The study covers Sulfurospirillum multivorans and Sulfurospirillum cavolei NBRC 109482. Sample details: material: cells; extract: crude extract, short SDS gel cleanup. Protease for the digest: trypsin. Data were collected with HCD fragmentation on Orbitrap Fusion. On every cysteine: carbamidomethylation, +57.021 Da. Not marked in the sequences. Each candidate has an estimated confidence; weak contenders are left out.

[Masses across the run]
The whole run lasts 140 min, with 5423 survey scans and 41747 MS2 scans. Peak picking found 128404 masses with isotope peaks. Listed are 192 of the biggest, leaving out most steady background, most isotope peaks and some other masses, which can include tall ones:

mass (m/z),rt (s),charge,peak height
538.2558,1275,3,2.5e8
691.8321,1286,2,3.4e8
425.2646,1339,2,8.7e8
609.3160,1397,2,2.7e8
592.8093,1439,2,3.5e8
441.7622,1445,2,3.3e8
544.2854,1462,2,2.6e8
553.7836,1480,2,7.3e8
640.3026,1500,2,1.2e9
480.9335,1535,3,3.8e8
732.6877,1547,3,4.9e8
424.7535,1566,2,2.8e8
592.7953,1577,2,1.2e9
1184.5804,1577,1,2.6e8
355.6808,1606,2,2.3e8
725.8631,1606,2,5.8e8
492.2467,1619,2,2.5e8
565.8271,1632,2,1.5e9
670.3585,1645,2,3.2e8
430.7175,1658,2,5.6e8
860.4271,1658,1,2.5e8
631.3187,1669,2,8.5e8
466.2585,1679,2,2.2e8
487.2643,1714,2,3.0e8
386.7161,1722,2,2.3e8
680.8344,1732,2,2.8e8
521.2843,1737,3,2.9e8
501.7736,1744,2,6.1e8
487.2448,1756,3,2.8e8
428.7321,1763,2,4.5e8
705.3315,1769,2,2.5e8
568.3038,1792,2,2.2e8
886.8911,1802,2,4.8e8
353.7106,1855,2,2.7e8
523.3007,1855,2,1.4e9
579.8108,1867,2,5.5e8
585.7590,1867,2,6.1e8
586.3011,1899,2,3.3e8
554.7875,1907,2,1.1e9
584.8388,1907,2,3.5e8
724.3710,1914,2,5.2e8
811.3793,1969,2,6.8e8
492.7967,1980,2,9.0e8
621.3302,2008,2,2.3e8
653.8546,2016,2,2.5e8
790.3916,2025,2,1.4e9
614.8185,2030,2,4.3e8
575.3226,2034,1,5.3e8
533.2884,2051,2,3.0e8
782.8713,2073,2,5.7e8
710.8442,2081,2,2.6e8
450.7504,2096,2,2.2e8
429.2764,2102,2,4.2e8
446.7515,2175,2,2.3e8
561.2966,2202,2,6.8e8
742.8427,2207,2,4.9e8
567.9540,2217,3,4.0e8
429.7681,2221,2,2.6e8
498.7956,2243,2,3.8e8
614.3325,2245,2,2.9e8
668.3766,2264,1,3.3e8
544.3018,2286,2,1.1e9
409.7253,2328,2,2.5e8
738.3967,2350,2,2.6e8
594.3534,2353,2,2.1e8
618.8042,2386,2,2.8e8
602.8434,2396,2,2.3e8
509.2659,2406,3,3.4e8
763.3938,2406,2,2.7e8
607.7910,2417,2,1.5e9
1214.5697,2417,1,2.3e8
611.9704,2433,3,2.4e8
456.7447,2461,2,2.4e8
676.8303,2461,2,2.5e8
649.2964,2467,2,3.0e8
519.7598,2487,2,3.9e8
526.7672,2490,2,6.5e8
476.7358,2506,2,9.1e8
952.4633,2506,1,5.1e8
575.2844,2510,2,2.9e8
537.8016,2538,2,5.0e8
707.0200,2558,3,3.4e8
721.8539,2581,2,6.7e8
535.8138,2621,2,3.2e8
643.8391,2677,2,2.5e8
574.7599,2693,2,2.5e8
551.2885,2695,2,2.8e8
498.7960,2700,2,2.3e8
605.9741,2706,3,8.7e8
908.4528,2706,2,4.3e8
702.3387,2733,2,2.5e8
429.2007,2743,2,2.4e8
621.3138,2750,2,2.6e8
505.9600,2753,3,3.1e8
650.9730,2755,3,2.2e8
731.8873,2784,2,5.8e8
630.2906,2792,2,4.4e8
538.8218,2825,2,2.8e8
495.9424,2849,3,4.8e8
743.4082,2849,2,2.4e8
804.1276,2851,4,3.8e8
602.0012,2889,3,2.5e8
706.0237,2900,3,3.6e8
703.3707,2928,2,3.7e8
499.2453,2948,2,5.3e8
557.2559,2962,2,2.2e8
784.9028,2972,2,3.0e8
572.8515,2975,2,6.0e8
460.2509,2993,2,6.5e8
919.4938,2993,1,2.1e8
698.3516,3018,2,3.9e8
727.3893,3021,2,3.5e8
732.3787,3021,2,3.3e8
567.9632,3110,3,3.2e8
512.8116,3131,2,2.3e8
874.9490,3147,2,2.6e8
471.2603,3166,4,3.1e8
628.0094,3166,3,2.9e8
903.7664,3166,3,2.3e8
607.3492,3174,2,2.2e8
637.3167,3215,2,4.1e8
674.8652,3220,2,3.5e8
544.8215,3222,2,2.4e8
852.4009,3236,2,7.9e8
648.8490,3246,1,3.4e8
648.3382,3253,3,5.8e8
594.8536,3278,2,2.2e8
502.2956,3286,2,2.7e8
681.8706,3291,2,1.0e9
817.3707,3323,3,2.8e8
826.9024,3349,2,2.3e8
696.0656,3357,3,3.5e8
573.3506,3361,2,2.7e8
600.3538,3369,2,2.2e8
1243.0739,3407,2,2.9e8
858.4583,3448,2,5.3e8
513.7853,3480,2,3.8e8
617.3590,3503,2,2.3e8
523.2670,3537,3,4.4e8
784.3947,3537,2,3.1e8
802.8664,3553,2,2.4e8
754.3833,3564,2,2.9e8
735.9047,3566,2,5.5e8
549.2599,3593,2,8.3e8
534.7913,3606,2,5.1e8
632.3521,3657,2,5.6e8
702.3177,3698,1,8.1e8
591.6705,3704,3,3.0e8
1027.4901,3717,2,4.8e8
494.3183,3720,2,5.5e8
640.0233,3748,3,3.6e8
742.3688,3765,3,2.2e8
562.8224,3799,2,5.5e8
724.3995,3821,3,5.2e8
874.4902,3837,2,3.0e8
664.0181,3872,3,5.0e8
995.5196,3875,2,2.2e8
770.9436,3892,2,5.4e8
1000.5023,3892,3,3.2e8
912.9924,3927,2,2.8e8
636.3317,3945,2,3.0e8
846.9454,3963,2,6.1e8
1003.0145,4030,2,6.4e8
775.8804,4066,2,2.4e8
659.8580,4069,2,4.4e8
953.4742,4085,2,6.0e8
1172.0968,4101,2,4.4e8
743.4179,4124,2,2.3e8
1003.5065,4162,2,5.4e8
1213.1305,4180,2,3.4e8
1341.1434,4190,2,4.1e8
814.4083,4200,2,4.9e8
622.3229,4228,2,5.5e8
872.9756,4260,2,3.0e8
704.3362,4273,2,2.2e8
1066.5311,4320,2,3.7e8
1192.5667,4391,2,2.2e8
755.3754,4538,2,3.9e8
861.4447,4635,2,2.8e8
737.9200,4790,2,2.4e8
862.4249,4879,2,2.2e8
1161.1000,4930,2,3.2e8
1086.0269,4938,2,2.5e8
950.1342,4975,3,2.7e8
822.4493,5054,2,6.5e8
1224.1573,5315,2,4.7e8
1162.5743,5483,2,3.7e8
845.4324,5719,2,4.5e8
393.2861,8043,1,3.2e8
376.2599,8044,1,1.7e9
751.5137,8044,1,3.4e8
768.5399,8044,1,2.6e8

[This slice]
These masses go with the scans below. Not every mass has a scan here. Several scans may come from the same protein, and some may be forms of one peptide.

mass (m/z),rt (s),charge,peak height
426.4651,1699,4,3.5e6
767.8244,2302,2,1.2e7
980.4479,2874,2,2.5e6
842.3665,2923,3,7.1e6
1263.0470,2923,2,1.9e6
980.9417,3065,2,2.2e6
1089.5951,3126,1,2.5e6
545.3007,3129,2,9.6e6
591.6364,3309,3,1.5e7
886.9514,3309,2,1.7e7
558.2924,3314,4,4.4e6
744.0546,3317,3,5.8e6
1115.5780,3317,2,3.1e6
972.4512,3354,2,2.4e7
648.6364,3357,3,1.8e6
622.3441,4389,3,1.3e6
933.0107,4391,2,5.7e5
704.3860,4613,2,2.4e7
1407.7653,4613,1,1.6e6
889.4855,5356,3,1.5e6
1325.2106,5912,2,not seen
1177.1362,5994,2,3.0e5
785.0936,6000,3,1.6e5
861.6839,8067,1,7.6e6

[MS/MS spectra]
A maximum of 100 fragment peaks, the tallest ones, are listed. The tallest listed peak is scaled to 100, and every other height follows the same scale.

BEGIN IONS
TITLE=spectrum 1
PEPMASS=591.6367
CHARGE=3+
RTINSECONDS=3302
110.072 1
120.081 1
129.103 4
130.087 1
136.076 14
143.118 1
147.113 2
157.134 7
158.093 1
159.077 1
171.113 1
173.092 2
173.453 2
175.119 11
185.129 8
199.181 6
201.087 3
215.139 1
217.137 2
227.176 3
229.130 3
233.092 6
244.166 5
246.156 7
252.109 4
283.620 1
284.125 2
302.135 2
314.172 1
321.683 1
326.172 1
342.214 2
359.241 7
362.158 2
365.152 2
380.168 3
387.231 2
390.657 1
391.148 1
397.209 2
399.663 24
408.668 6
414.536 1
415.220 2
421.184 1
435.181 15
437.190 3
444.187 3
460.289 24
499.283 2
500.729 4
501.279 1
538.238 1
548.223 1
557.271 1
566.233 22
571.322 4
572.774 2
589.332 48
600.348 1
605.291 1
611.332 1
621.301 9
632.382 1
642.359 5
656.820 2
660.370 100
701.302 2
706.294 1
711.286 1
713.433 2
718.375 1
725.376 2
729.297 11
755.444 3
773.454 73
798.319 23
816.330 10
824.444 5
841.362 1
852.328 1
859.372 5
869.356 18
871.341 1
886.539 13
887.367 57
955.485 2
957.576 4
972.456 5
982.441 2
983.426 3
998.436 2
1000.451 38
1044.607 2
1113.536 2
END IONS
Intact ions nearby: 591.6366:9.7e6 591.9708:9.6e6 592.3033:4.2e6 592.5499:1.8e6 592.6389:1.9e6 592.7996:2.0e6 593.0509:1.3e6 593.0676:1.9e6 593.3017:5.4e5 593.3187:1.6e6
Peak identities:
imm. H: 110.072
imm. Y: 136.076
int. AI-CO: 157.134
y1-NH3: 158.093
int. SA: 159.077
int. AE-CO: 173.092
y1: 175.119
int. AI: 185.129
int. II-CO: 199.181
int. AE: 201.087
int. TI: 215.139
int. II: 227.176
y2-NH3: 229.130
y2: 246.156
b2: 252.109
b5^2: 283.620
int. AET-H2O: 284.125
int. AET: 302.135
int. IAE: 314.172
y6-H2O^2: 321.683
y3-NH3: 342.214
y3: 359.241
b3-H2O: 362.158
b6^2: 365.152
b3: 380.168
y7^2: 387.231
b7-H2O^2: 399.663
b7^2: 408.668
int. IAET: 415.220
b8-H2O^2: 435.181
b4: 437.190
b8^2: 444.187
y4: 460.289
b9^2: 500.729
a5: 538.238
b5-H2O: 548.223
b10^2: 557.271
b5: 566.233
y5-H2O: 571.322
y5: 589.332
y6-H2O: 642.359
y6: 660.370
a6: 701.302
b6-H2O: 711.286
b6: 729.297
y7-H2O: 755.444
y7: 773.454
b7-H2O: 798.319
b7: 816.330
a8: 859.372
b8-H2O: 869.356
y8: 886.539
b8: 887.367
y9: 957.576
a9: 972.456
b9-H2O: 982.441
b9-NH3: 983.426
b9: 1000.451
y10: 1044.607
b10: 1113.536
Peptide matches:
- HNQGEYSAIIAETIAR 99%
From: L-proline glycine betaine binding ABC transporter protein ProX (proX, A0AA86AIF1)

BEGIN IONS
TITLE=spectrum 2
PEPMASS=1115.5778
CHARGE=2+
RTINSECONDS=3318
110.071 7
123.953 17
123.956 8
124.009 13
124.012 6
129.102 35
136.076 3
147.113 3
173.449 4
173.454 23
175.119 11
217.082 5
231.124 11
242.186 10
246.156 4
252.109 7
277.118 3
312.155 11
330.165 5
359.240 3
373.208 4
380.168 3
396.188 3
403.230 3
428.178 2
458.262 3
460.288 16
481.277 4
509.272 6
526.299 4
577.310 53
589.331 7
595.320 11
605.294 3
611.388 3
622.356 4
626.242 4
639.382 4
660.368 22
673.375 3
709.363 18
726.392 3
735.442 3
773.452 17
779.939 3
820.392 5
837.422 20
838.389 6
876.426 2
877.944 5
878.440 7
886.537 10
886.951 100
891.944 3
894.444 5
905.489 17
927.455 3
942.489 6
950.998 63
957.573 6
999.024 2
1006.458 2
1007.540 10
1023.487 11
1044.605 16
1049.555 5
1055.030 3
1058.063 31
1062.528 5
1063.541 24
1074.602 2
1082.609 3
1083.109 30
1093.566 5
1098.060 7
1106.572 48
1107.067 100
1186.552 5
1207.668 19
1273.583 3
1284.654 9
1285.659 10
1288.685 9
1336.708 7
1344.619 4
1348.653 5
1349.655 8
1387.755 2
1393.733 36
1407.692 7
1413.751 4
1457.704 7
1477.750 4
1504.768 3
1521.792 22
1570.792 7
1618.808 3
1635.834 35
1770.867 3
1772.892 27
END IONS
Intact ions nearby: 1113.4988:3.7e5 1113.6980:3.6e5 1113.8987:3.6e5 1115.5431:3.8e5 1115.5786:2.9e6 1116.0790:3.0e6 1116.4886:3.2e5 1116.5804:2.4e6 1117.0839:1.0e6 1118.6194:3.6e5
Relative to scan 1, this peptide measures about 457.25 Da heavier. The peaks in common include scan 1's y3, y4, y5, y6, y7, y8, y9 and y10. Shifted by that mass: scan 1's b2 to 709.363 (b6 here), b3 to 837.422 (b7 here), b4 to 894.444 (b8 here), b5 to 1023.487 (b9 here), b6 to 1186.552 (b10 here).
Peak identities:
imm. H: 110.071
imm. Y: 136.076
y1: 175.119
b2: 217.082
int. IK: 242.186
y2: 246.156
int. HN: 252.109
b3-H2O: 312.155
b3: 330.165
y3: 359.240
int. HNQ: 380.168
b4: 458.262
y4: 460.288
b5-H2O: 577.310
y5: 589.331
b5: 595.320
y6: 660.368
b6: 709.363
y7: 773.452
b7-NH3: 820.392
b7: 837.422
b8-H2O: 876.426
y16-H2O^2: 877.944
y16-NH3^2: 878.440
y8: 886.537
y16^2: 886.951
b8: 894.444
b17-H2O^2: 927.455
y17-NH3^2: 942.489
y17^2: 950.998
y9: 957.573
y18-NH3^2: 999.024
b9-NH3: 1006.458
y18^2: 1007.540
b9: 1023.487
y10: 1044.605
y19-NH3^2: 1049.555
y19^2: 1058.063
p-H2O^2: 1106.572
p-NH3^2: 1107.067
b10: 1186.552
y11: 1207.668
b11: 1273.583
y12: 1336.708
b12: 1344.619
y13: 1393.733
b13: 1457.704
y14-NH3: 1504.768
y14: 1521.792
b14: 1570.792
y15-NH3: 1618.808
y15: 1635.834
b16: 1770.867
y16: 1772.892
Peptide matches:
- DTIKHNQGEYSAIIAETIAR 99%
From: L-proline glycine betaine binding ABC transporter protein ProX (proX, A0AA86AIF1)

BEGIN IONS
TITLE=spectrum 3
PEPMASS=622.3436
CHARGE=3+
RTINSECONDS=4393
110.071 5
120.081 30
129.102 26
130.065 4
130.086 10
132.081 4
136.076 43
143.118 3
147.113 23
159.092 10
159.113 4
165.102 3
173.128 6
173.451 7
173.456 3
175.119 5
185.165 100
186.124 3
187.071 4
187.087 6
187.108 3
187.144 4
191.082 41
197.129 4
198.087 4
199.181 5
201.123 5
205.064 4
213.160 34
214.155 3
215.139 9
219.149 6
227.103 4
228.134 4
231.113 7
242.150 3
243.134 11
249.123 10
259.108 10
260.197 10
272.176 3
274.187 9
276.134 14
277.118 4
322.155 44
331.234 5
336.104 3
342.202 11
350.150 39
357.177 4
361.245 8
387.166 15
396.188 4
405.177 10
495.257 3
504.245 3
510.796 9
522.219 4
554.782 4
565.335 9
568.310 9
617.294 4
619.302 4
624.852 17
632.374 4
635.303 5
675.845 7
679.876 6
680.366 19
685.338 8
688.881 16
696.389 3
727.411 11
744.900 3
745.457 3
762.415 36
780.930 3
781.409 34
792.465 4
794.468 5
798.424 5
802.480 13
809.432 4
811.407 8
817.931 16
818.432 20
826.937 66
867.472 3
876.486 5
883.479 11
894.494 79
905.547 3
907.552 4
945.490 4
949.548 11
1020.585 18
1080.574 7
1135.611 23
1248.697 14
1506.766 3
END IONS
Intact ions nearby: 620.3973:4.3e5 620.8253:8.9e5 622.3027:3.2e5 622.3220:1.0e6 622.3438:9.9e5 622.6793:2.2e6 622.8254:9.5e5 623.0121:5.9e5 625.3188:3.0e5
Peak identities:
imm. F: 120.081
y1-H2O: 129.102
y1-NH3: 130.086
y1: 147.113
a2: 185.165
int. DA: 187.071
int. TI-CO: 187.144
int. TI-H2O: 197.129
b2: 213.160
int. QL-CO: 214.155
int. TI: 215.139
int. QL: 242.150
int. IE: 243.134
int. EF-CO: 249.123
int. EF-H2O: 259.108
y2: 260.197
int. FQ: 276.134
int. EF: 277.118
b3: 342.202
int. QLD: 357.177
y3: 361.245
int. EFQ-H2O: 387.166
int. EFQ: 405.177
int. FQLD: 504.245
y9^2: 510.796
y10^2: 568.310
y11^2: 624.852
y5: 632.374
y12-H2O^2: 679.876
y12-NH3^2: 680.366
y12^2: 688.881
y6: 745.457
y13^2: 762.415
y7: 802.480
y14-H2O^2: 817.931
y14-H2O^2+i: 818.432
y14^2: 826.937
y15^2: 883.479
y8: 949.548
y9: 1020.585
y10: 1135.611
y11: 1248.697
Peptide matches:
- VIEFQLDAFGLRDTIK 99%
From: L-proline glycine betaine binding ABC transporter protein ProX (proX, A0AA86AIF1)

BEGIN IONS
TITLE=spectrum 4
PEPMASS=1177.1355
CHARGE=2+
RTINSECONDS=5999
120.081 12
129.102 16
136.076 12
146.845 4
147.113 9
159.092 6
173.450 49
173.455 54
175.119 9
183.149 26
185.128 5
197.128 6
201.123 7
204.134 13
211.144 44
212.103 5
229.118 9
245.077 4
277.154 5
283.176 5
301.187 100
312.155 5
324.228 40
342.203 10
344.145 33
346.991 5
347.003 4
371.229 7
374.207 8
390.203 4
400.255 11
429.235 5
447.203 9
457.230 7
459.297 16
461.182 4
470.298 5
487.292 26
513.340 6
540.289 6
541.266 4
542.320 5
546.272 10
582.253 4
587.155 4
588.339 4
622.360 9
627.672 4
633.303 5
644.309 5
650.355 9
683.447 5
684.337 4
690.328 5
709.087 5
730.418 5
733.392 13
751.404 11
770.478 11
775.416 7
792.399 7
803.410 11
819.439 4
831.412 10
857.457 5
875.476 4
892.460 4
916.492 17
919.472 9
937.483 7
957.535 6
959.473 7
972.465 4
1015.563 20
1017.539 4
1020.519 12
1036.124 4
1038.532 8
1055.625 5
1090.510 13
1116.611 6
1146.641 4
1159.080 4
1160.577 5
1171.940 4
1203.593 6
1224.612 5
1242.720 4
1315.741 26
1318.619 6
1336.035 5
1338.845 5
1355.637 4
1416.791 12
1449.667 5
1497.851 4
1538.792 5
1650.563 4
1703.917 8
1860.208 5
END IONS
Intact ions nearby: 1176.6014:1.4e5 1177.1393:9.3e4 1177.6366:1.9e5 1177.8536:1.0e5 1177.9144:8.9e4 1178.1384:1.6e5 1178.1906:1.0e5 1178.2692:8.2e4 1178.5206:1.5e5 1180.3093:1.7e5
Peak identities:
y1-H2O: 129.102
imm. Y: 136.076
y1: 147.113
imm. W: 159.092
a2: 183.149
int. VP: 197.128
y2: 204.134
b2: 211.144
int. LY: 277.154
y3-H2O: 283.176
y3: 301.187
b3: 324.228
int. SGIL: 371.229
y4: 400.255
int. PYW: 447.203
a4: 459.297
b4: 487.292
y5: 513.340
int. LYYT: 541.266
int. PYWV: 546.272
a5: 622.360
int. PYWVS: 633.303
b5: 650.355
y7: 683.447
int. PYWVSG: 690.328
b6-H2O: 733.392
b6: 751.404
y8: 770.478
b7-H2O: 919.472
b7: 937.483
b8-H2O: 1020.519
b8: 1038.532
y10: 1055.625
y12: 1315.741
y13: 1416.791
y15: 1703.917
Peptide matches:
- PILYYTWTPYWVSGILVPGK 99%
From: L-proline glycine betaine binding ABC transporter protein ProX (proX, A0AA86AIF1)

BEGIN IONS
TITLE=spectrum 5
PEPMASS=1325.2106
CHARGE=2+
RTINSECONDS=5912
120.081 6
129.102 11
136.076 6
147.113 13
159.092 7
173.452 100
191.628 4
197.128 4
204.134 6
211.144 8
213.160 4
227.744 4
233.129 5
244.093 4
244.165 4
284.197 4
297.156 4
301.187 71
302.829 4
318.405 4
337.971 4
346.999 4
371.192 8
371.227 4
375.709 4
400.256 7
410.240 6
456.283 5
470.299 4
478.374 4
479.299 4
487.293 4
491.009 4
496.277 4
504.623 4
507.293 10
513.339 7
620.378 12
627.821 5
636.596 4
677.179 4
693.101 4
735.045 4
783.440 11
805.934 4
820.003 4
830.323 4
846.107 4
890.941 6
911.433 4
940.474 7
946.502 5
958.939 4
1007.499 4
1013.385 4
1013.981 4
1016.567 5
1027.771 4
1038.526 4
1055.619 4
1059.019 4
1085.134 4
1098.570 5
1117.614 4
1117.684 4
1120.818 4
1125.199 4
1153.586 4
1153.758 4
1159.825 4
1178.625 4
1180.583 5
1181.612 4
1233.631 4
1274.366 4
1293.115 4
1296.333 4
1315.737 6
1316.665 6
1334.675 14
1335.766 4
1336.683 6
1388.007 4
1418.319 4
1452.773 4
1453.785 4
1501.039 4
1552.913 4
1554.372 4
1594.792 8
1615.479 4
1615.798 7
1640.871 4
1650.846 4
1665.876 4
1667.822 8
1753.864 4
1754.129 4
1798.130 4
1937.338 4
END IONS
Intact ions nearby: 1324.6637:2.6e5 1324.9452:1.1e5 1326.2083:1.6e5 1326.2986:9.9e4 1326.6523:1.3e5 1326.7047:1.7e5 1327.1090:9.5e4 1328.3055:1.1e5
Compared with scan 4, the neutral mass is about 296.15 Da heavier. Shared peaks include scan 4's y1, y2, y3, y4, y5, y10 and y12. Moved by the same mass: that scan's b2 to 507.293 (b5 here), b3 to 620.378 (b6 here), b4 to 783.440 (b7 here), b5 to 946.502 (b8 here), b7 to 1233.631 (b10 here).
Peak identities:
y1-H2O: 129.102
imm. Y: 136.076
y1: 147.113
imm. W: 159.092
y2: 204.134
int. GIL: 284.197
b3: 297.156
y3: 301.187
int. SGIL: 371.227
y4: 400.256
a5: 479.299
int. PILY: 487.293
b5: 507.293
y5: 513.339
b6: 620.378
b7: 783.440
b14^2: 890.941
b15^2: 940.474
b8: 946.502
y10: 1055.619
b10: 1233.631
y12: 1315.737
b11-H2O: 1316.665
b11: 1334.675
b13: 1594.792
Peptide matches:
- [-17.0265]-QGKPILYYTWTPYWVSGILVPGK 99%
From: L-proline glycine betaine binding ABC transporter protein ProX (proX, A0AA86AIF1)

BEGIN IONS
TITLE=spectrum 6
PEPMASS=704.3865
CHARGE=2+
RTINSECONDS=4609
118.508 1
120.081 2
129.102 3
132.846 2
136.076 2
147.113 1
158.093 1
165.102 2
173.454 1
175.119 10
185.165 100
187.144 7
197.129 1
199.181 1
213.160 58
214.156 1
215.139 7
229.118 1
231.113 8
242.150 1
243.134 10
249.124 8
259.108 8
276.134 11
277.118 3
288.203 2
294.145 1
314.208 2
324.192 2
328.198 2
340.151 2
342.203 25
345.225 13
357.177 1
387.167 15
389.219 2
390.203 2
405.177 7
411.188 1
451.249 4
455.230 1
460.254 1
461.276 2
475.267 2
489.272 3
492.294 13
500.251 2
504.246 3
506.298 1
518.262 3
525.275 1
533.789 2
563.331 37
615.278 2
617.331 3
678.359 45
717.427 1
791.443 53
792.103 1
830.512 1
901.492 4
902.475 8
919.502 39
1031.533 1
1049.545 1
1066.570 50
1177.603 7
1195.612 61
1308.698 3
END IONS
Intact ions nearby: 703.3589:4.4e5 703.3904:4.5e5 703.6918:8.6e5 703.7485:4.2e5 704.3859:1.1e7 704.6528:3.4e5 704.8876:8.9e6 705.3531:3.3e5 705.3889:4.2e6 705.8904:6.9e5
Compared with scan 3, this peptide measures about 457.25 Da lighter. Recurring here: scan 3's b2 and b3. Moved by the same mass: that scan's y5 to 175.119 (y1 here), y6 to 288.203 (y2 here), y7 to 345.225 (y3 here), y8 to 492.294 (y4 here), y9 to 563.331 (y5 here).
Peak identities:
imm. F: 120.081
y1-NH3: 158.093
y1: 175.119
a2: 185.165
b2: 213.160
int. QL-CO: 214.156
int. IE-CO: 215.139
int. LD: 229.118
int. QL: 242.150
int. IE: 243.134
int. EF-CO: 249.124
int. EF-H2O: 259.108
int. FQ: 276.134
int. EF: 277.118
y2: 288.203
a3: 314.208
b3-H2O: 324.192
y3-NH3: 328.198
b3: 342.203
y3: 345.225
int. QLD: 357.177
int. EFQ-H2O: 387.167
int. FQL: 389.219
int. IEF: 390.203
int. EFQ: 405.177
y8-H2O^2: 451.249
y8^2: 460.254
a4: 461.276
y4-NH3: 475.267
b4: 489.272
y4: 492.294
int. FQLD: 504.246
int. IEFQ: 518.262
y9-NH3^2: 525.275
y9^2: 533.789
y5: 563.331
b5: 617.331
y6: 678.359
y7: 791.443
y8-H2O: 901.492
y8-NH3: 902.475
y8: 919.502
y9-NH3: 1049.545
y9: 1066.570
y10-H2O: 1177.603
y10: 1195.612
y11: 1308.698
Peptide matches:
- VIEFQLDAFGLR 99%
From: L-proline glycine betaine binding ABC transporter protein ProX (proX, A0AA86AIF1)

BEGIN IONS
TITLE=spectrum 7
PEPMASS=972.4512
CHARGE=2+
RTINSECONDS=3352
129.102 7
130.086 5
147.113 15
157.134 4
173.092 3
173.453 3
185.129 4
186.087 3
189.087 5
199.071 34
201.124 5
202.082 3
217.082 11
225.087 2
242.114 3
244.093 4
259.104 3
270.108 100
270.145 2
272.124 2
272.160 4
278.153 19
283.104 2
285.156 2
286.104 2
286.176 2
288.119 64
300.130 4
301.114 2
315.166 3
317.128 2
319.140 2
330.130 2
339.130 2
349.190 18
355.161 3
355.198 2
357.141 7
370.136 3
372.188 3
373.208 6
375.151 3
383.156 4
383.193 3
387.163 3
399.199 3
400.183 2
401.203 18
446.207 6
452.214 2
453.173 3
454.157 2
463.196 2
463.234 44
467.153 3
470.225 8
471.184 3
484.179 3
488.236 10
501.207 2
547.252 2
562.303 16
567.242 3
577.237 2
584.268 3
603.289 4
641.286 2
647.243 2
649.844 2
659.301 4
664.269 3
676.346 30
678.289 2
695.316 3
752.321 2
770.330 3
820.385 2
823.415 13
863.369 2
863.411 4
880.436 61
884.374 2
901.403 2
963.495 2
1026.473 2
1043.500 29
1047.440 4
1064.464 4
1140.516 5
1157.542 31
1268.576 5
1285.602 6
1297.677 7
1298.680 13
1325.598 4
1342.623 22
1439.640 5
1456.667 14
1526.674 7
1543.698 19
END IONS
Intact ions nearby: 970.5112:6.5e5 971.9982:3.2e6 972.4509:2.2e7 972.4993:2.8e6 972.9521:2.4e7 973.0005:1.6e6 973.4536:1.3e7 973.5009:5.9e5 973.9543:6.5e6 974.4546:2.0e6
Peak identities:
y1-H2O: 129.102
y1-NH3: 130.086
y1: 147.113
int. AL-CO: 157.134
int. TA: 173.092
int. AL: 185.129
int. GQ: 186.087
a2: 189.087
b2-H2O: 199.071
int. LS: 201.124
int. SN: 202.082
b2: 217.082
int. SNG: 259.104
b3-H2O: 270.108
int. ALS: 272.160
y2: 278.153
int. VNA: 285.156
int. TAL: 286.176
b3: 288.119
int. NGQ: 300.130
int. LSN: 315.166
int. NAM: 317.128
int. GFN: 319.140
y3: 349.190
int. LSNG: 372.188
a4: 373.208
b4-H2O: 383.193
int. SNGQ: 387.163
int. NVNA: 399.199
b4: 401.203
y4-NH3: 446.207
int. GQNY: 463.196
y4: 463.234
b5-H2O: 470.225
b5: 488.236
y5: 562.303
b6-H2O: 584.268
b7-H2O: 641.286
b7: 659.301
y6: 676.346
b8-NH3: 770.330
y15-NH3^2: 820.385
y7: 823.415
y8-NH3: 863.411
y8: 880.436
b9-NH3: 884.374
b9: 901.403
y9-NH3: 1026.473
y9: 1043.500
b10-NH3: 1047.440
b10: 1064.464
y10-NH3: 1140.516
y10: 1157.542
y11: 1285.602
y12-NH3: 1325.598
y12: 1342.623
y13-NH3: 1439.640
y13: 1456.667
y14-NH3: 1526.674
y14: 1543.698
Peptide matches:
- DTALSNGQNYGFNVNAMK 99%
From: L-proline glycine betaine binding ABC transporter protein ProX (proX, A0AA86AIF1)
Probably co-isolated: QDGVFVPAGENDNLIVQK (2+), giving b2 244.093, b3 301.114, b4 400.183, b5 547.252, y12 1297.677

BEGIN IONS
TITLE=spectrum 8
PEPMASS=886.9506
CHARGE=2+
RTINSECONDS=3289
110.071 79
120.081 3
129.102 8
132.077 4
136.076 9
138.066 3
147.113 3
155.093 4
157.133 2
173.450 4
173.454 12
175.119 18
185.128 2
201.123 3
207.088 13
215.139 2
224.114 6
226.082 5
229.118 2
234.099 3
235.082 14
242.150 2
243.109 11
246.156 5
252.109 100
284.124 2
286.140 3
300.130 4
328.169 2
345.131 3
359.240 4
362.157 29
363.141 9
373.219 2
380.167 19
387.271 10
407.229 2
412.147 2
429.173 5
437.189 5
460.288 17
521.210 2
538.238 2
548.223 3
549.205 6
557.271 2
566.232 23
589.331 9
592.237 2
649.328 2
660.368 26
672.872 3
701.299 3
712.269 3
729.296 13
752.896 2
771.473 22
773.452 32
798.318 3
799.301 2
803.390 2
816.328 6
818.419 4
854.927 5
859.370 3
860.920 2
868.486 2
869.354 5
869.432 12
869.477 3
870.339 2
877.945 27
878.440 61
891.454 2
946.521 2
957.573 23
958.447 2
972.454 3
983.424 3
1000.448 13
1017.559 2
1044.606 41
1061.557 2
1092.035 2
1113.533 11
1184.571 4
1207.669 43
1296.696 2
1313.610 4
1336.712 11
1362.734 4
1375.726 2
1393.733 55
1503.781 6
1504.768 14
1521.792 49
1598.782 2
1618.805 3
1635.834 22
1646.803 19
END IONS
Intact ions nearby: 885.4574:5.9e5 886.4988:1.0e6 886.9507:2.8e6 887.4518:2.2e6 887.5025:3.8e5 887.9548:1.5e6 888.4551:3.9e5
The same neutral mass as scan 1, at another charge and at about the same time. Shared peaks include scan 1's y2, y3, y4, y5, y6, y7, y9 and y10.
Peak identities:
imm. H: 110.071
imm. Y: 136.076
int. AI-CO: 157.133
y1: 175.119
int. AI: 185.128
int. TI: 215.139
a2: 224.114
b2-H2O: 234.099
b2-NH3: 235.082
int. NQ: 243.109
y2: 246.156
b2: 252.109
int. NQG: 300.130
y3: 359.240
b3-H2O: 362.157
b3-NH3: 363.141
b3: 380.167
int. NQGE: 429.173
b4: 437.189
y4: 460.288
a5: 538.238
b5-H2O: 548.223
b5-NH3: 549.205
b10^2: 557.271
b5: 566.232
y5: 589.331
y6: 660.368
a6: 701.299
b6-NH3: 712.269
b6: 729.296
y7: 773.452
b7-H2O: 798.318
b7-NH3: 799.301
b7: 816.328
y15^2: 818.419
b8-H2O: 869.354
b8-NH3: 870.339
p-H2O^2: 877.945
p-NH3^2: 878.440
y9: 957.573
a9: 972.454
b9-NH3: 983.424
b9: 1000.448
y10: 1044.606
b10: 1113.533
b11: 1184.571
y11: 1207.669
b12: 1313.610
y12: 1336.712
y13-H2O: 1375.726
y13: 1393.733
y14-H2O: 1503.781
y14-NH3: 1504.768
y14: 1521.792
b15: 1598.782
y15-NH3: 1618.805
y15: 1635.834
Peptide matches:
- HNQGEYSAIIAETIAR 99%
From: L-proline glycine betaine binding ABC transporter protein ProX (proX, A0AA86AIF1)

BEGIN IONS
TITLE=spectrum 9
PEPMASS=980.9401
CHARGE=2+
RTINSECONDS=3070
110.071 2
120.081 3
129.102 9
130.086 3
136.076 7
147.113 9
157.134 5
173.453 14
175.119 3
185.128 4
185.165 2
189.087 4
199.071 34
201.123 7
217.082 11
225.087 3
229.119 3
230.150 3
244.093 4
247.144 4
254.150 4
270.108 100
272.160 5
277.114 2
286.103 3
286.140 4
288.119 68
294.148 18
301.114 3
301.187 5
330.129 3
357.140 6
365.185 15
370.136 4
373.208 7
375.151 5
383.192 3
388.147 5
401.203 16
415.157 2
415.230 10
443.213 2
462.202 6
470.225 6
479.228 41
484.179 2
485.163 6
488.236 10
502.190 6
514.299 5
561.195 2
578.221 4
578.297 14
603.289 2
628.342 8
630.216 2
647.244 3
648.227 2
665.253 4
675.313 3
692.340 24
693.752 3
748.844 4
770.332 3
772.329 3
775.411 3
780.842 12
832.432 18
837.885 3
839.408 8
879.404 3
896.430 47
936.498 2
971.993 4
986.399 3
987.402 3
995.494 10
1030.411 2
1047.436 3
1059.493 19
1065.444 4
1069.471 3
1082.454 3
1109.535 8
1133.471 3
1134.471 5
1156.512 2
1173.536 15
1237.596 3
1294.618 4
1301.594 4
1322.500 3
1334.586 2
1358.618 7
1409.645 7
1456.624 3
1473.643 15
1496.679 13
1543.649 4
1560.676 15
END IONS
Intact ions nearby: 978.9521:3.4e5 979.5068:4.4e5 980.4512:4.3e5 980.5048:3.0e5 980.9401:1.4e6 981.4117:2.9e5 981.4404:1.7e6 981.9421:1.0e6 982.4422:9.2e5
Relative to scan 7, this peptide measures about 16.98 Da heavier. The peaks in common include scan 7's b2, b3, b4, b5 and y1. Moved by the same mass: scan 7's y13 to 1473.643, y14 to 1560.676.
Peak identities:
imm. F: 120.081
y1-H2O: 129.102
y1-NH3: 130.086
imm. Y: 136.076
y1: 147.113
int. AL-CO: 157.134
int. AL: 185.128
a2: 189.087
b2-H2O: 199.071
int. LS: 201.123
b2: 217.082
y2-CH4SO: 230.150
int. ALS-H2O: 254.150
b3-H2O: 270.108
int. ALS: 272.160
b3: 288.119
y2: 294.148
int. N[+0.9840]GQ: 301.114
y3-CH4SO: 301.187
y3: 365.185
a4: 373.208
b4-H2O: 383.192
int. SN[+0.9840]GQ: 388.147
b4: 401.203
int. N[+0.9840]GQN: 415.157
y4-CH4SO: 415.230
y4-NH3: 462.202
b5-H2O: 470.225
y4: 479.228
b5: 488.236
y5-CH4SO: 514.299
y5: 578.297
y6-CH4SO: 628.342
y6-NH3: 675.313
y6: 692.340
y14-CH4SO^2: 748.844
b8-H2O: 770.332
y14-NH3^2: 772.329
y7-CH4SO: 775.411
y14^2: 780.842
y8-CH4SO: 832.432
y7: 839.408
y8-NH3: 879.404
y8: 896.430
y9-CH4SO: 995.494
b10-H2O: 1047.436
y9: 1059.493
b10: 1065.444
y10-CH4SO: 1109.535
y10-NH3: 1156.512
y10: 1173.536
y11-CH4SO: 1237.596
y12-CH4SO: 1294.618
y11: 1301.594
y12: 1358.618
y13-CH4SO: 1409.645
y13-NH3: 1456.624
y13: 1473.643
y14-CH4SO: 1496.679
y14-NH3: 1543.649
y14: 1560.676
Peptide matches:
- DTALSN[+0.9840]GQNYGFNVNAM[+15.9949]K 99%
From: L-proline glycine betaine binding ABC transporter protein ProX (proX, A0AA86AIF1)

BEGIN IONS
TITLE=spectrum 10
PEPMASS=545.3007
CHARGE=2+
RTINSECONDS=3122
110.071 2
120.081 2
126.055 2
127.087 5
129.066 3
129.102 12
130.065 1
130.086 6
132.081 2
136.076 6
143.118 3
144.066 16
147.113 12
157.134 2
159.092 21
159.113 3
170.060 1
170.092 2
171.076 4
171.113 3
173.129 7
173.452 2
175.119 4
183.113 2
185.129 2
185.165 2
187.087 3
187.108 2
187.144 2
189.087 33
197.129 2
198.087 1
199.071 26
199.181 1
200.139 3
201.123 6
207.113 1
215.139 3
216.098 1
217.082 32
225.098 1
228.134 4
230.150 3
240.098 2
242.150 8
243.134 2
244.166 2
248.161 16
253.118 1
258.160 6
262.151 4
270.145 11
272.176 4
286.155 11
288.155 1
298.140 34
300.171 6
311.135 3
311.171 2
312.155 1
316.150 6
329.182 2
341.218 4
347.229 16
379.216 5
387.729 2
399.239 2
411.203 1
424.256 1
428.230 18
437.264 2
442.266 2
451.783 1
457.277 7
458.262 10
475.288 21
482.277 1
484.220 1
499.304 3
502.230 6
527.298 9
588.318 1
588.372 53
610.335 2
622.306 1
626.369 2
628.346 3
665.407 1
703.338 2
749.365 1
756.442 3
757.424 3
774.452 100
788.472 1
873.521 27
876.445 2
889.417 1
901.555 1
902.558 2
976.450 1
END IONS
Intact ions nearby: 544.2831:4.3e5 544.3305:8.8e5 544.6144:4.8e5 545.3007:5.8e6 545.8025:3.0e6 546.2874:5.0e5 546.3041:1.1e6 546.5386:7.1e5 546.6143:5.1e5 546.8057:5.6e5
Peak identities:
y1-H2O: 129.102
y1-NH3: 130.086
y1: 147.113
imm. W: 159.092
int. TV-CO: 173.129
int. TV-H2O: 183.113
a2: 189.087
b2-H2O: 199.071
int. QV-CO: 200.139
int. TV: 201.123
b2: 217.082
int. QV: 228.134
y2-H2O: 230.150
int. LQ: 242.150
y2: 248.161
int. VW-CO: 258.160
int. WL-CO: 272.176
int. VW: 286.155
a3: 288.155
b3-H2O: 298.140
int. WL: 300.171
int. QVT-H2O: 311.171
b3: 316.150
int. QVT: 329.182
int. LQV: 341.218
y3: 347.229
y6-NH3^2: 379.216
y6^2: 387.729
int. VWL: 399.239
int. WLQ: 428.230
y7^2: 437.264
int. LQVT: 442.266
y4-H2O: 457.277
y4-NH3: 458.262
y4: 475.288
b4-H2O: 484.220
b4: 502.230
int. VWLQ: 527.298
y5: 588.372
y6-H2O: 756.442
y6-NH3: 757.424
y6: 774.452
y7: 873.521
Peptide matches:
- DTVWLQVTK 99%
From: L-proline glycine betaine binding ABC transporter protein ProX (proX, A0AA86AIF1)

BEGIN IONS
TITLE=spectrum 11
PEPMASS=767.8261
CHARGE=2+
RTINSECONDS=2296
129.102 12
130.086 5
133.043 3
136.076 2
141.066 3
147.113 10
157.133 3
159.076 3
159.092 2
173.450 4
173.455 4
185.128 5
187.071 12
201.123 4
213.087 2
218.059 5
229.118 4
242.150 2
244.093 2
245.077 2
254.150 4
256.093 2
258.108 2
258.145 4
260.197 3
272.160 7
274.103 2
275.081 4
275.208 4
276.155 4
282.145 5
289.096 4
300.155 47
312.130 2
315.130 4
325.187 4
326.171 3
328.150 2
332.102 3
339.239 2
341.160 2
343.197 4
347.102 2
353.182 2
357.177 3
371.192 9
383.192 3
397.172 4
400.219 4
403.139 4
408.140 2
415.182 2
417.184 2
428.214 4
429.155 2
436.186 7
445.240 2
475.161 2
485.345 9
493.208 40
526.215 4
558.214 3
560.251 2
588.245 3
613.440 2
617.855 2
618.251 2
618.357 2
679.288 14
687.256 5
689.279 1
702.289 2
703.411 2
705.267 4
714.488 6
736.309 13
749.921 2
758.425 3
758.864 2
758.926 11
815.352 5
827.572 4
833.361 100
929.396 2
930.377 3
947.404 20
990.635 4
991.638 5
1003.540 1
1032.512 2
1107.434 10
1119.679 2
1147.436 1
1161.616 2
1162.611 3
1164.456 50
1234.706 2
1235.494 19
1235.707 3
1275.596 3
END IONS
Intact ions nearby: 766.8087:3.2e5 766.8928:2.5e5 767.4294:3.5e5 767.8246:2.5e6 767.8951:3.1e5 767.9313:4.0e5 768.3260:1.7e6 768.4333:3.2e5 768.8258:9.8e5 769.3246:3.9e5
Peak identities:
y1-H2O: 129.102
y1-NH3: 130.086
imm. C(cam): 133.043
y1: 147.113
int. LA-CO: 157.133
a2: 159.076
imm. W: 159.092
int. LA: 185.128
b2: 187.071
int. DL-CO: 201.123
int. GC: 218.059
int. DL: 229.118
int. LAG: 242.150
y2-H2O: 258.145
a3: 272.160
int. CN: 275.081
y2: 276.155
b3-H2O: 282.145
int. AGC: 289.096
b3: 300.155
int. GCN: 332.102
int. PGW: 341.160
a4: 343.197
int. GCE: 347.102
b4-H2O: 353.182
int. DLAG: 357.177
b4: 371.192
a5: 400.219
int. AGCN: 403.139
y7^2: 417.184
b5: 428.214
int. GCNP: 429.155
y3: 436.186
y4: 493.208
int. PGWGC: 558.214
a6: 560.251
b6: 588.245
y11^2: 618.251
y5: 679.288
int. PGWGCE: 687.256
b7: 702.289
y6: 736.309
y7-H2O: 815.352
y7: 833.361
y8-H2O: 929.396
y8-NH3: 930.377
y8: 947.404
y9: 1107.434
y10-NH3: 1147.436
y10: 1164.456
y11: 1235.494
Peptide matches:
- ADLAGCNPGWGCEK 99%
From: L-proline glycine betaine binding ABC transporter protein ProX (proX, A0AA86AIF1)

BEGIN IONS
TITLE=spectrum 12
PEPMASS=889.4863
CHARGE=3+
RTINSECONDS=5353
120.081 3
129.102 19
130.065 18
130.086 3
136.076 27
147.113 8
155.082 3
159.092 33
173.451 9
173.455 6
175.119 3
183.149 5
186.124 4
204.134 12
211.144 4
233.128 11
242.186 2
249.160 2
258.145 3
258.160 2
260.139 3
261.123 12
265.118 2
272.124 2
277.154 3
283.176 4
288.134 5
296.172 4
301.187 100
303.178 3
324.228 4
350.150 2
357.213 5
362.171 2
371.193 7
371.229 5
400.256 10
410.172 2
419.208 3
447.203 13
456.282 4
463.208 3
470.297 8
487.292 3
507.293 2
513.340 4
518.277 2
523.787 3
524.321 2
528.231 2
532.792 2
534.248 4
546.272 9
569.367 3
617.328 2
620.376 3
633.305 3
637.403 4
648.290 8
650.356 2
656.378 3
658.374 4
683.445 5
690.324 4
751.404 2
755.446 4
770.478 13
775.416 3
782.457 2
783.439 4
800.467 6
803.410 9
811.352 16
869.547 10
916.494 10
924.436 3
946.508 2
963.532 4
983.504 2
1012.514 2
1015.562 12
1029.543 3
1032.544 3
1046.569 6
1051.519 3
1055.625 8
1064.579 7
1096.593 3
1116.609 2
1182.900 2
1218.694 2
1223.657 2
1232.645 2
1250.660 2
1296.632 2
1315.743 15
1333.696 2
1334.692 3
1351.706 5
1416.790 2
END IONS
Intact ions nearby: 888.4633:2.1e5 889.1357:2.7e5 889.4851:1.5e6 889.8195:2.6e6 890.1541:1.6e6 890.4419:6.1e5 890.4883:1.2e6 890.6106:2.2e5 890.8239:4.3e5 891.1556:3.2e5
Compared with scan 5, the neutral mass is about 17.03 Da heavier. Recurring here: scan 5's y1, y2, y3, y4, y5, y10 and y12. Moved by the same mass: scan 5's b5 to 524.321, b6 to 637.403, b7 to 800.467, b8 to 963.532, b10 to 1250.660.
Peak identities:
y1-H2O: 129.102
y1-NH3: 130.086
imm. Y: 136.076
y1: 147.113
int. PG: 155.082
imm. W: 159.092
int. PI-CO: 183.149
y2-H2O: 186.124
y2: 204.134
int. PI: 211.144
int. PY-CO: 233.128
int. LY-CO: 249.160
int. SGI: 258.145
int. TW-CO: 260.139
int. PY: 261.123
int. YT: 265.118
int. LY: 277.154
y3-H2O: 283.176
int. TW: 288.134
b3-H2O: 296.172
y3: 301.187
int. PIL: 324.228
int. YW: 350.150
int. VSGI: 357.213
int. TPY: 362.171
int. SGIL: 371.229
y4: 400.256
int. PYW: 447.203
int. PILY: 487.292
b5-NH3: 507.293
y5: 513.340
b9-H2O^2: 523.787
b5: 524.321
b9^2: 532.792
int. PYWV: 546.272
b6-NH3: 620.376
int. PYWVS: 633.305
b6: 637.403
int. PILYY: 650.356
y12^2: 658.374
y7: 683.445
int. PYWVSG: 690.324
int. PILYYT: 751.404
y8: 770.478
b7-H2O: 782.457
b7-NH3: 783.439
b7: 800.467
y9: 869.547
b8-NH3: 946.508
b8: 963.532
b16-H2O^2: 983.504
b9-H2O: 1046.569
y10: 1055.625
b9: 1064.579
y11: 1218.694
b21-NH3^2: 1223.657
b10-H2O: 1232.645
b10: 1250.660
y12: 1315.743
b11-H2O: 1333.696
b11-H2O+i: 1334.692
b11: 1351.706
y13: 1416.790
Peptide matches:
- QGKPILYYTWTPYWVSGILVPGK 99%
From: L-proline glycine betaine binding ABC transporter protein ProX (proX, A0AA86AIF1)

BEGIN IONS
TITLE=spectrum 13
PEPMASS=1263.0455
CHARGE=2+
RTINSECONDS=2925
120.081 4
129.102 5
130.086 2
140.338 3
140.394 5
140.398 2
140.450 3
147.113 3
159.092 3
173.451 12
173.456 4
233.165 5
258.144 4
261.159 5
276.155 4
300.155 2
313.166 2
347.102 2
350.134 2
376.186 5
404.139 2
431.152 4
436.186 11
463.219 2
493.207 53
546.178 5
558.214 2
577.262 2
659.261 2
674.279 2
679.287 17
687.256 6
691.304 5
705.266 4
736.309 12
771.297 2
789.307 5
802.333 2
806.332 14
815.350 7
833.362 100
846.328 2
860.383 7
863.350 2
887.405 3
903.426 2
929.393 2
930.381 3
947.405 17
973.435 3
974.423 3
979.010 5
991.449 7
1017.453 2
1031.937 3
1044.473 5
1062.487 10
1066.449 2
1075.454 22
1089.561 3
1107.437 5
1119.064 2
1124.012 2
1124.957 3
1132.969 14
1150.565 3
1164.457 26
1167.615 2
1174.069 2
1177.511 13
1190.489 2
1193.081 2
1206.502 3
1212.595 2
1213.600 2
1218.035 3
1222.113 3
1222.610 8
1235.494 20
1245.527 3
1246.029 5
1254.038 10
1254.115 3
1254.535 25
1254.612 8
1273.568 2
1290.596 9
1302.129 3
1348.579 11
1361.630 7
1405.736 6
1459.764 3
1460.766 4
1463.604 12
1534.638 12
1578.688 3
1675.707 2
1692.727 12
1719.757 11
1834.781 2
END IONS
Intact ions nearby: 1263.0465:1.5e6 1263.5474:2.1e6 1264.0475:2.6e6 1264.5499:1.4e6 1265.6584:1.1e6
Compared with scan 11, this peptide measures about 990.44 Da heavier. Shared peaks include that scan's y4, y5, y6, y7, y8, y9, y10 and y11. Moved by the same mass: that scan's b2 to 1177.511 (b11 here), b3 to 1290.596 (b12 here), b4 to 1361.630 (b13 here), b6 to 1578.688 (b15 here), b7 to 1692.727 (b16 here).
Peak identities:
imm. F: 120.081
y1-H2O: 129.102
y1-NH3: 130.086
y1: 147.113
imm. W: 159.092
a2: 233.165
y2-H2O: 258.144
b2: 261.159
y2: 276.155
int. ADL: 300.155
int. GCE: 347.102
int. FDS: 350.134
b3: 376.186
int. WGC: 404.139
int. DSNN: 431.152
y3: 436.186
b4: 463.219
y4: 493.207
int. PGWGC: 558.214
b5: 577.262
b6-NH3: 674.279
y5: 679.287
int. PGWGCE: 687.256
b6: 691.304
y6: 736.309
b7-NH3: 789.307
b7: 806.332
y7-H2O: 815.350
y7: 833.362
b8-NH3: 846.328
y16^2: 860.383
b8: 863.350
y8-H2O: 929.393
y8-NH3: 930.381
y8: 947.405
b9-H2O: 973.435
b9-NH3: 974.423
b9: 991.449
y19^2: 1031.937
b10-H2O: 1044.473
b10: 1062.487
y20-H2O^2: 1066.449
y20^2: 1075.454
y9: 1107.437
y21^2: 1132.969
y10: 1164.457
b11: 1177.511
y22^2: 1206.502
y11: 1235.494
p-H2O^2: 1254.038
p-NH3^2: 1254.535
b12-NH3: 1273.568
b12: 1290.596
y12: 1348.579
b13: 1361.630
y13: 1463.604
y14: 1534.638
b15: 1578.688
b16-NH3: 1675.707
b16: 1692.727
y16: 1719.757
y17: 1834.781
Peptide matches:
- LFDSNNDGKADLAGCNPGWGCEK 99%
From: L-proline glycine betaine binding ABC transporter protein ProX (proX, A0AA86AIF1)

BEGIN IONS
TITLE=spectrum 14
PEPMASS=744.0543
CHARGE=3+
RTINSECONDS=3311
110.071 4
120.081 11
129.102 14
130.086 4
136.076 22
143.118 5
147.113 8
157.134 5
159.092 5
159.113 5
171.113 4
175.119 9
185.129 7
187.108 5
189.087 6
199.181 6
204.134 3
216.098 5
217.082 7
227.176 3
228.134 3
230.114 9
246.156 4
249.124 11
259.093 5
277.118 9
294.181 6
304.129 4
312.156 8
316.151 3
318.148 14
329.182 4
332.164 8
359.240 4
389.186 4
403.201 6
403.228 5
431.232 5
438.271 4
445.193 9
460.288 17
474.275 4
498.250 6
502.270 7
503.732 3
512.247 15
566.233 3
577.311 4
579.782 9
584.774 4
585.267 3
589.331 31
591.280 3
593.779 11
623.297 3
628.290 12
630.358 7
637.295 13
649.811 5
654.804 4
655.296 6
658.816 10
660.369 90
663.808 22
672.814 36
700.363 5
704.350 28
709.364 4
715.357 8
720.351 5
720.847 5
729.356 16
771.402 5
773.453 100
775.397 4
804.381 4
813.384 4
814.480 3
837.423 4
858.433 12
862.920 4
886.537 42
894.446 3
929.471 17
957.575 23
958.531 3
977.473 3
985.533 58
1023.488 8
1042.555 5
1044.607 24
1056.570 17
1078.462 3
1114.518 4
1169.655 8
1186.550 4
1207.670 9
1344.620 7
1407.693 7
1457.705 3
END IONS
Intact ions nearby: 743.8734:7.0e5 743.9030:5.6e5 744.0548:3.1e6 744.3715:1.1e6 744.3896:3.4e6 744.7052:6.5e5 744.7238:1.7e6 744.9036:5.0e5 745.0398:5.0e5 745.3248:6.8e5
Same neutral mass as scan 2, at another charge and at about the same time. Shared peaks include that scan's y4, y5, y6, y7, y8, y9, y10 and y11.
Peak identities:
imm. H: 110.071
imm. Y: 136.076
int. AI-CO: 157.134
y1: 175.119
int. AI: 185.129
a2: 189.087
int. II-CO: 199.181
b2: 217.082
int. II: 227.176
y2: 246.156
b3-H2O: 312.156
y3: 359.240
y4: 460.288
b9-NH3^2: 503.732
b9^2: 512.247
b5-H2O: 577.311
b10-H2O^2: 584.774
b10-NH3^2: 585.267
y5: 589.331
b10^2: 593.779
b11-H2O^2: 628.290
b11^2: 637.295
y6: 660.369
b12-H2O^2: 663.808
b12^2: 672.814
b6: 709.364
b13-H2O^2: 720.351
b13-NH3^2: 720.847
b13^2: 729.356
y7: 773.453
b7: 837.423
y8: 886.537
b8: 894.446
y9: 957.575
b9: 1023.488
y10: 1044.607
b10: 1186.550
y11: 1207.670
b12: 1344.620
b13: 1457.705
Peptide matches:
- DTIKHNQGEYSAIIAETIAR 99%
From: L-proline glycine betaine binding ABC transporter protein ProX (proX, A0AA86AIF1)

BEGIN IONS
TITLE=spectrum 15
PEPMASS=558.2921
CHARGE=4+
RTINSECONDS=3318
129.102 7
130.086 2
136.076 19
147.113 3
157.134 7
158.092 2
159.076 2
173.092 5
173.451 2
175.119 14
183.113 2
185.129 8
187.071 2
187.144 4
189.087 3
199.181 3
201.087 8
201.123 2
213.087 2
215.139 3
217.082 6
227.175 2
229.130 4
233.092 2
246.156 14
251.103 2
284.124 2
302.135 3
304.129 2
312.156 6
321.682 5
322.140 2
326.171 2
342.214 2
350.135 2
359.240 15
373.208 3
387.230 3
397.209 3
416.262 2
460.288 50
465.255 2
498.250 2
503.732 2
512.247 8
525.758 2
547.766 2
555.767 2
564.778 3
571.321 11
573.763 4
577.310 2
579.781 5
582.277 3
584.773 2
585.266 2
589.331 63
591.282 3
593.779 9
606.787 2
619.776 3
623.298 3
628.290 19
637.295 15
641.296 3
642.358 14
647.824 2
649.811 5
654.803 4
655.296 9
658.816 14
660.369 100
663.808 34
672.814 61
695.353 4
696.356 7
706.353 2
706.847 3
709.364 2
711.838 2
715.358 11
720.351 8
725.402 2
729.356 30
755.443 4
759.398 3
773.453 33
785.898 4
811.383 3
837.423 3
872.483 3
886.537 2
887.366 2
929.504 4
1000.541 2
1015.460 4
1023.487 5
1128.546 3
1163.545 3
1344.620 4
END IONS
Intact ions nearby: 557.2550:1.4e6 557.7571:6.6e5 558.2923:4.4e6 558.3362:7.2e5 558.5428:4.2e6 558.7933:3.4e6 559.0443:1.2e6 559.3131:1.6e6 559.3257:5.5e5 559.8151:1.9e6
The same neutral mass as scan 2, in a different charge state and at about the same time. Recurring here: that scan's y1, y2, y3, y4, y5, y6, y7 and y8.
Peak identities:
imm. Y: 136.076
int. AI-CO: 157.134
y1-NH3: 158.092
int. SA: 159.076
int. AE-CO: 173.092
y1: 175.119
int. AI: 185.129
int. GE: 187.071
int. TI-CO: 187.144
a2: 189.087
int. II-CO: 199.181
int. AE: 201.087
int. TI: 215.139
b2: 217.082
int. II: 227.175
y2-NH3: 229.130
int. YS-H2O: 233.092
y2: 246.156
int. YS: 251.103
int. AET-H2O: 284.124
int. AET: 302.135
int. YSA-H2O: 304.129
b3-H2O: 312.156
y6-H2O^2: 321.682
int. YSA: 322.140
y3-NH3: 342.214
int. GEY: 350.135
y3: 359.240
y7^2: 387.230
y4: 460.288
b9-NH3^2: 503.732
b9^2: 512.247
y5-H2O: 571.321
b5-H2O: 577.310
b10-H2O^2: 584.773
b10-NH3^2: 585.266
y5: 589.331
b10^2: 593.779
b11-H2O^2: 628.290
b11^2: 637.295
y6-H2O: 642.358
y6: 660.369
b12-H2O^2: 663.808
b12^2: 672.814
b6: 709.364
b13-H2O^2: 720.351
b13^2: 729.356
y7-H2O: 755.443
y7: 773.453
b14^2: 785.898
b7: 837.423
y8: 886.537
b9: 1023.487
b12: 1344.620
Peptide matches:
- DTIKHNQGEYSAIIAETIAR 99%
From: L-proline glycine betaine binding ABC transporter protein ProX (proX, A0AA86AIF1)

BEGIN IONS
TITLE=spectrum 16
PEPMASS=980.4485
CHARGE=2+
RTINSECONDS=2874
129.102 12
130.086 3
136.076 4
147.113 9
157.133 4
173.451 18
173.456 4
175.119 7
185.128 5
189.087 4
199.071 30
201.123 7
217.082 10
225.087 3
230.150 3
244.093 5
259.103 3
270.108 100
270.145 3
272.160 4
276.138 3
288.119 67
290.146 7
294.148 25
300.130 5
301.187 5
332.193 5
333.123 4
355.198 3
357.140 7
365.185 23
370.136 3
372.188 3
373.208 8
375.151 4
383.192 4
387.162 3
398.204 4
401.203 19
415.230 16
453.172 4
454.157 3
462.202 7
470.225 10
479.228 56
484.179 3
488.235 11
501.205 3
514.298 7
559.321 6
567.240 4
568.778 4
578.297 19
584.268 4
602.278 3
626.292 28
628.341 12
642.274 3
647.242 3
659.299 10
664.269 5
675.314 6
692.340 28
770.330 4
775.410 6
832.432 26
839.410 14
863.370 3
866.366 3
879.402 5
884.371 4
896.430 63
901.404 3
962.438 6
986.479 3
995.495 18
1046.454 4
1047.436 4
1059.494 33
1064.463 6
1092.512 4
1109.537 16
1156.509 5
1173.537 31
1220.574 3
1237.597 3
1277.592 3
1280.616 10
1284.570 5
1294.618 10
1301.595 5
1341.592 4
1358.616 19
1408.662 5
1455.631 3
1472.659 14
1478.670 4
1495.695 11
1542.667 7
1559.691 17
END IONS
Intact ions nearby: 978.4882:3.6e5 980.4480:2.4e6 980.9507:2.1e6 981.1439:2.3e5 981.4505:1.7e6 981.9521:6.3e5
Against scan 9, the neutral mass is about 0.98 Da lighter. Recurring here: scan 9's y5, y6, y7, y8, y9, y10, y11 and y12. Moved by the same mass: that scan's b10 to 1064.463, y13 to 1472.659, y14 to 1559.691.
Peak identities:
y1-H2O: 129.102
y1-NH3: 130.086
imm. Y: 136.076
y1: 147.113
int. AL-CO: 157.133
int. AL: 185.128
a2: 189.087
b2-H2O: 199.071
int. LS: 201.123
b2: 217.082
y2-CH4SO: 230.150
int. SNG: 259.103
b3-H2O: 270.108
int. ALS: 272.160
y2-H2O: 276.138
b3: 288.119
y2: 294.148
int. NGQ: 300.130
y3-CH4SO: 301.187
int. NAM[+15.9949]: 333.123
y3: 365.185
int. LSNG: 372.188
a4: 373.208
b4-H2O: 383.192
int. SNGQ: 387.162
b4: 401.203
y4-CH4SO: 415.230
y4-NH3: 462.202
b5-H2O: 470.225
y4: 479.228
b5: 488.235
y5-CH4SO: 514.298
y5: 578.297
b6-H2O: 584.268
b6: 602.278
y6-CH4SO: 628.341
b7-NH3: 642.274
b7: 659.299
y6-NH3: 675.314
y6: 692.340
b8-NH3: 770.330
y7-CH4SO: 775.410
y8-CH4SO: 832.432
y7: 839.410
y8-NH3: 879.402
b9-NH3: 884.371
y8: 896.430
b9: 901.404
y9-CH4SO: 995.495
b10-H2O: 1046.454
b10-NH3: 1047.436
y9: 1059.494
b10: 1064.463
y10-CH4SO: 1109.537
y10-NH3: 1156.509
y10: 1173.537
y11-CH4SO: 1237.597
y11-NH3: 1284.570
y12-CH4SO: 1294.618
y11: 1301.595
y12-NH3: 1341.592
y12: 1358.616
y13-CH4SO: 1408.662
y13-NH3: 1455.631
y13: 1472.659
y14-CH4SO: 1495.695
y14-NH3: 1542.667
y14: 1559.691
Peptide matches:
- DTALSNGQNYGFNVNAM[+15.9949]K 99%
From: L-proline glycine betaine binding ABC transporter protein ProX (proX, A0AA86AIF1)

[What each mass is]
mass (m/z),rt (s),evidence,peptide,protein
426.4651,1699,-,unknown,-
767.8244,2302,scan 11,ADLAGCNPGWGCEK,proX
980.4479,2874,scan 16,DTALSNGQNYGFNVNAM[+15.9949]K,proX
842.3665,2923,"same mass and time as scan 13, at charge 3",LFDSNNDGKADLAGCNPGWGCEK,proX
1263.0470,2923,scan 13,LFDSNNDGKADLAGCNPGWGCEK,proX
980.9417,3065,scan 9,DTALSN[+0.9840]GQNYGFNVNAM[+15.9949]K,proX
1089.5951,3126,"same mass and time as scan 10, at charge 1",DTVWLQVTK,proX
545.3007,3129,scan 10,DTVWLQVTK,proX
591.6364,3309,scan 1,HNQGEYSAIIAETIAR,proX
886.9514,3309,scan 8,HNQGEYSAIIAETIAR,proX
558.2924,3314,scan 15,DTIKHNQGEYSAIIAETIAR,proX
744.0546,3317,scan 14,DTIKHNQGEYSAIIAETIAR,proX
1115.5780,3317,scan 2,DTIKHNQGEYSAIIAETIAR,proX
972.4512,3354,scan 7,DTALSNGQNYGFNVNAMK,proX
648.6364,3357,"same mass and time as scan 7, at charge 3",DTALSNGQNYGFNVNAMK,proX
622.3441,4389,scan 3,VIEFQLDAFGLRDTIK,proX
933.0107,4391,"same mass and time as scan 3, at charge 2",VIEFQLDAFGLRDTIK,proX
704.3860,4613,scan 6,VIEFQLDAFGLR,proX
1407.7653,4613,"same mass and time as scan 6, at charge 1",VIEFQLDAFGLR,proX
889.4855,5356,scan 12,QGKPILYYTWTPYWVSGILVPGK,proX
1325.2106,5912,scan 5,[-17.0265]-QGKPILYYTWTPYWVSGILVPGK,proX
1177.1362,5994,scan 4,PILYYTWTPYWVSGILVPGK,proX
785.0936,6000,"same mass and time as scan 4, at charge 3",PILYYTWTPYWVSGILVPGK,proX
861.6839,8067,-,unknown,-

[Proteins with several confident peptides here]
- Scans 1, 2, 3, 4, 5, 6, 7, 8, 9, 10, 11, 12, 13, 14, 15 and 16: 10 peptides of L-proline glycine betaine binding ABC transporter protein ProX (proX, A0AA86AIF1). These scans cover residues 150-204, 207-238 and 246-263 of its 335 residues.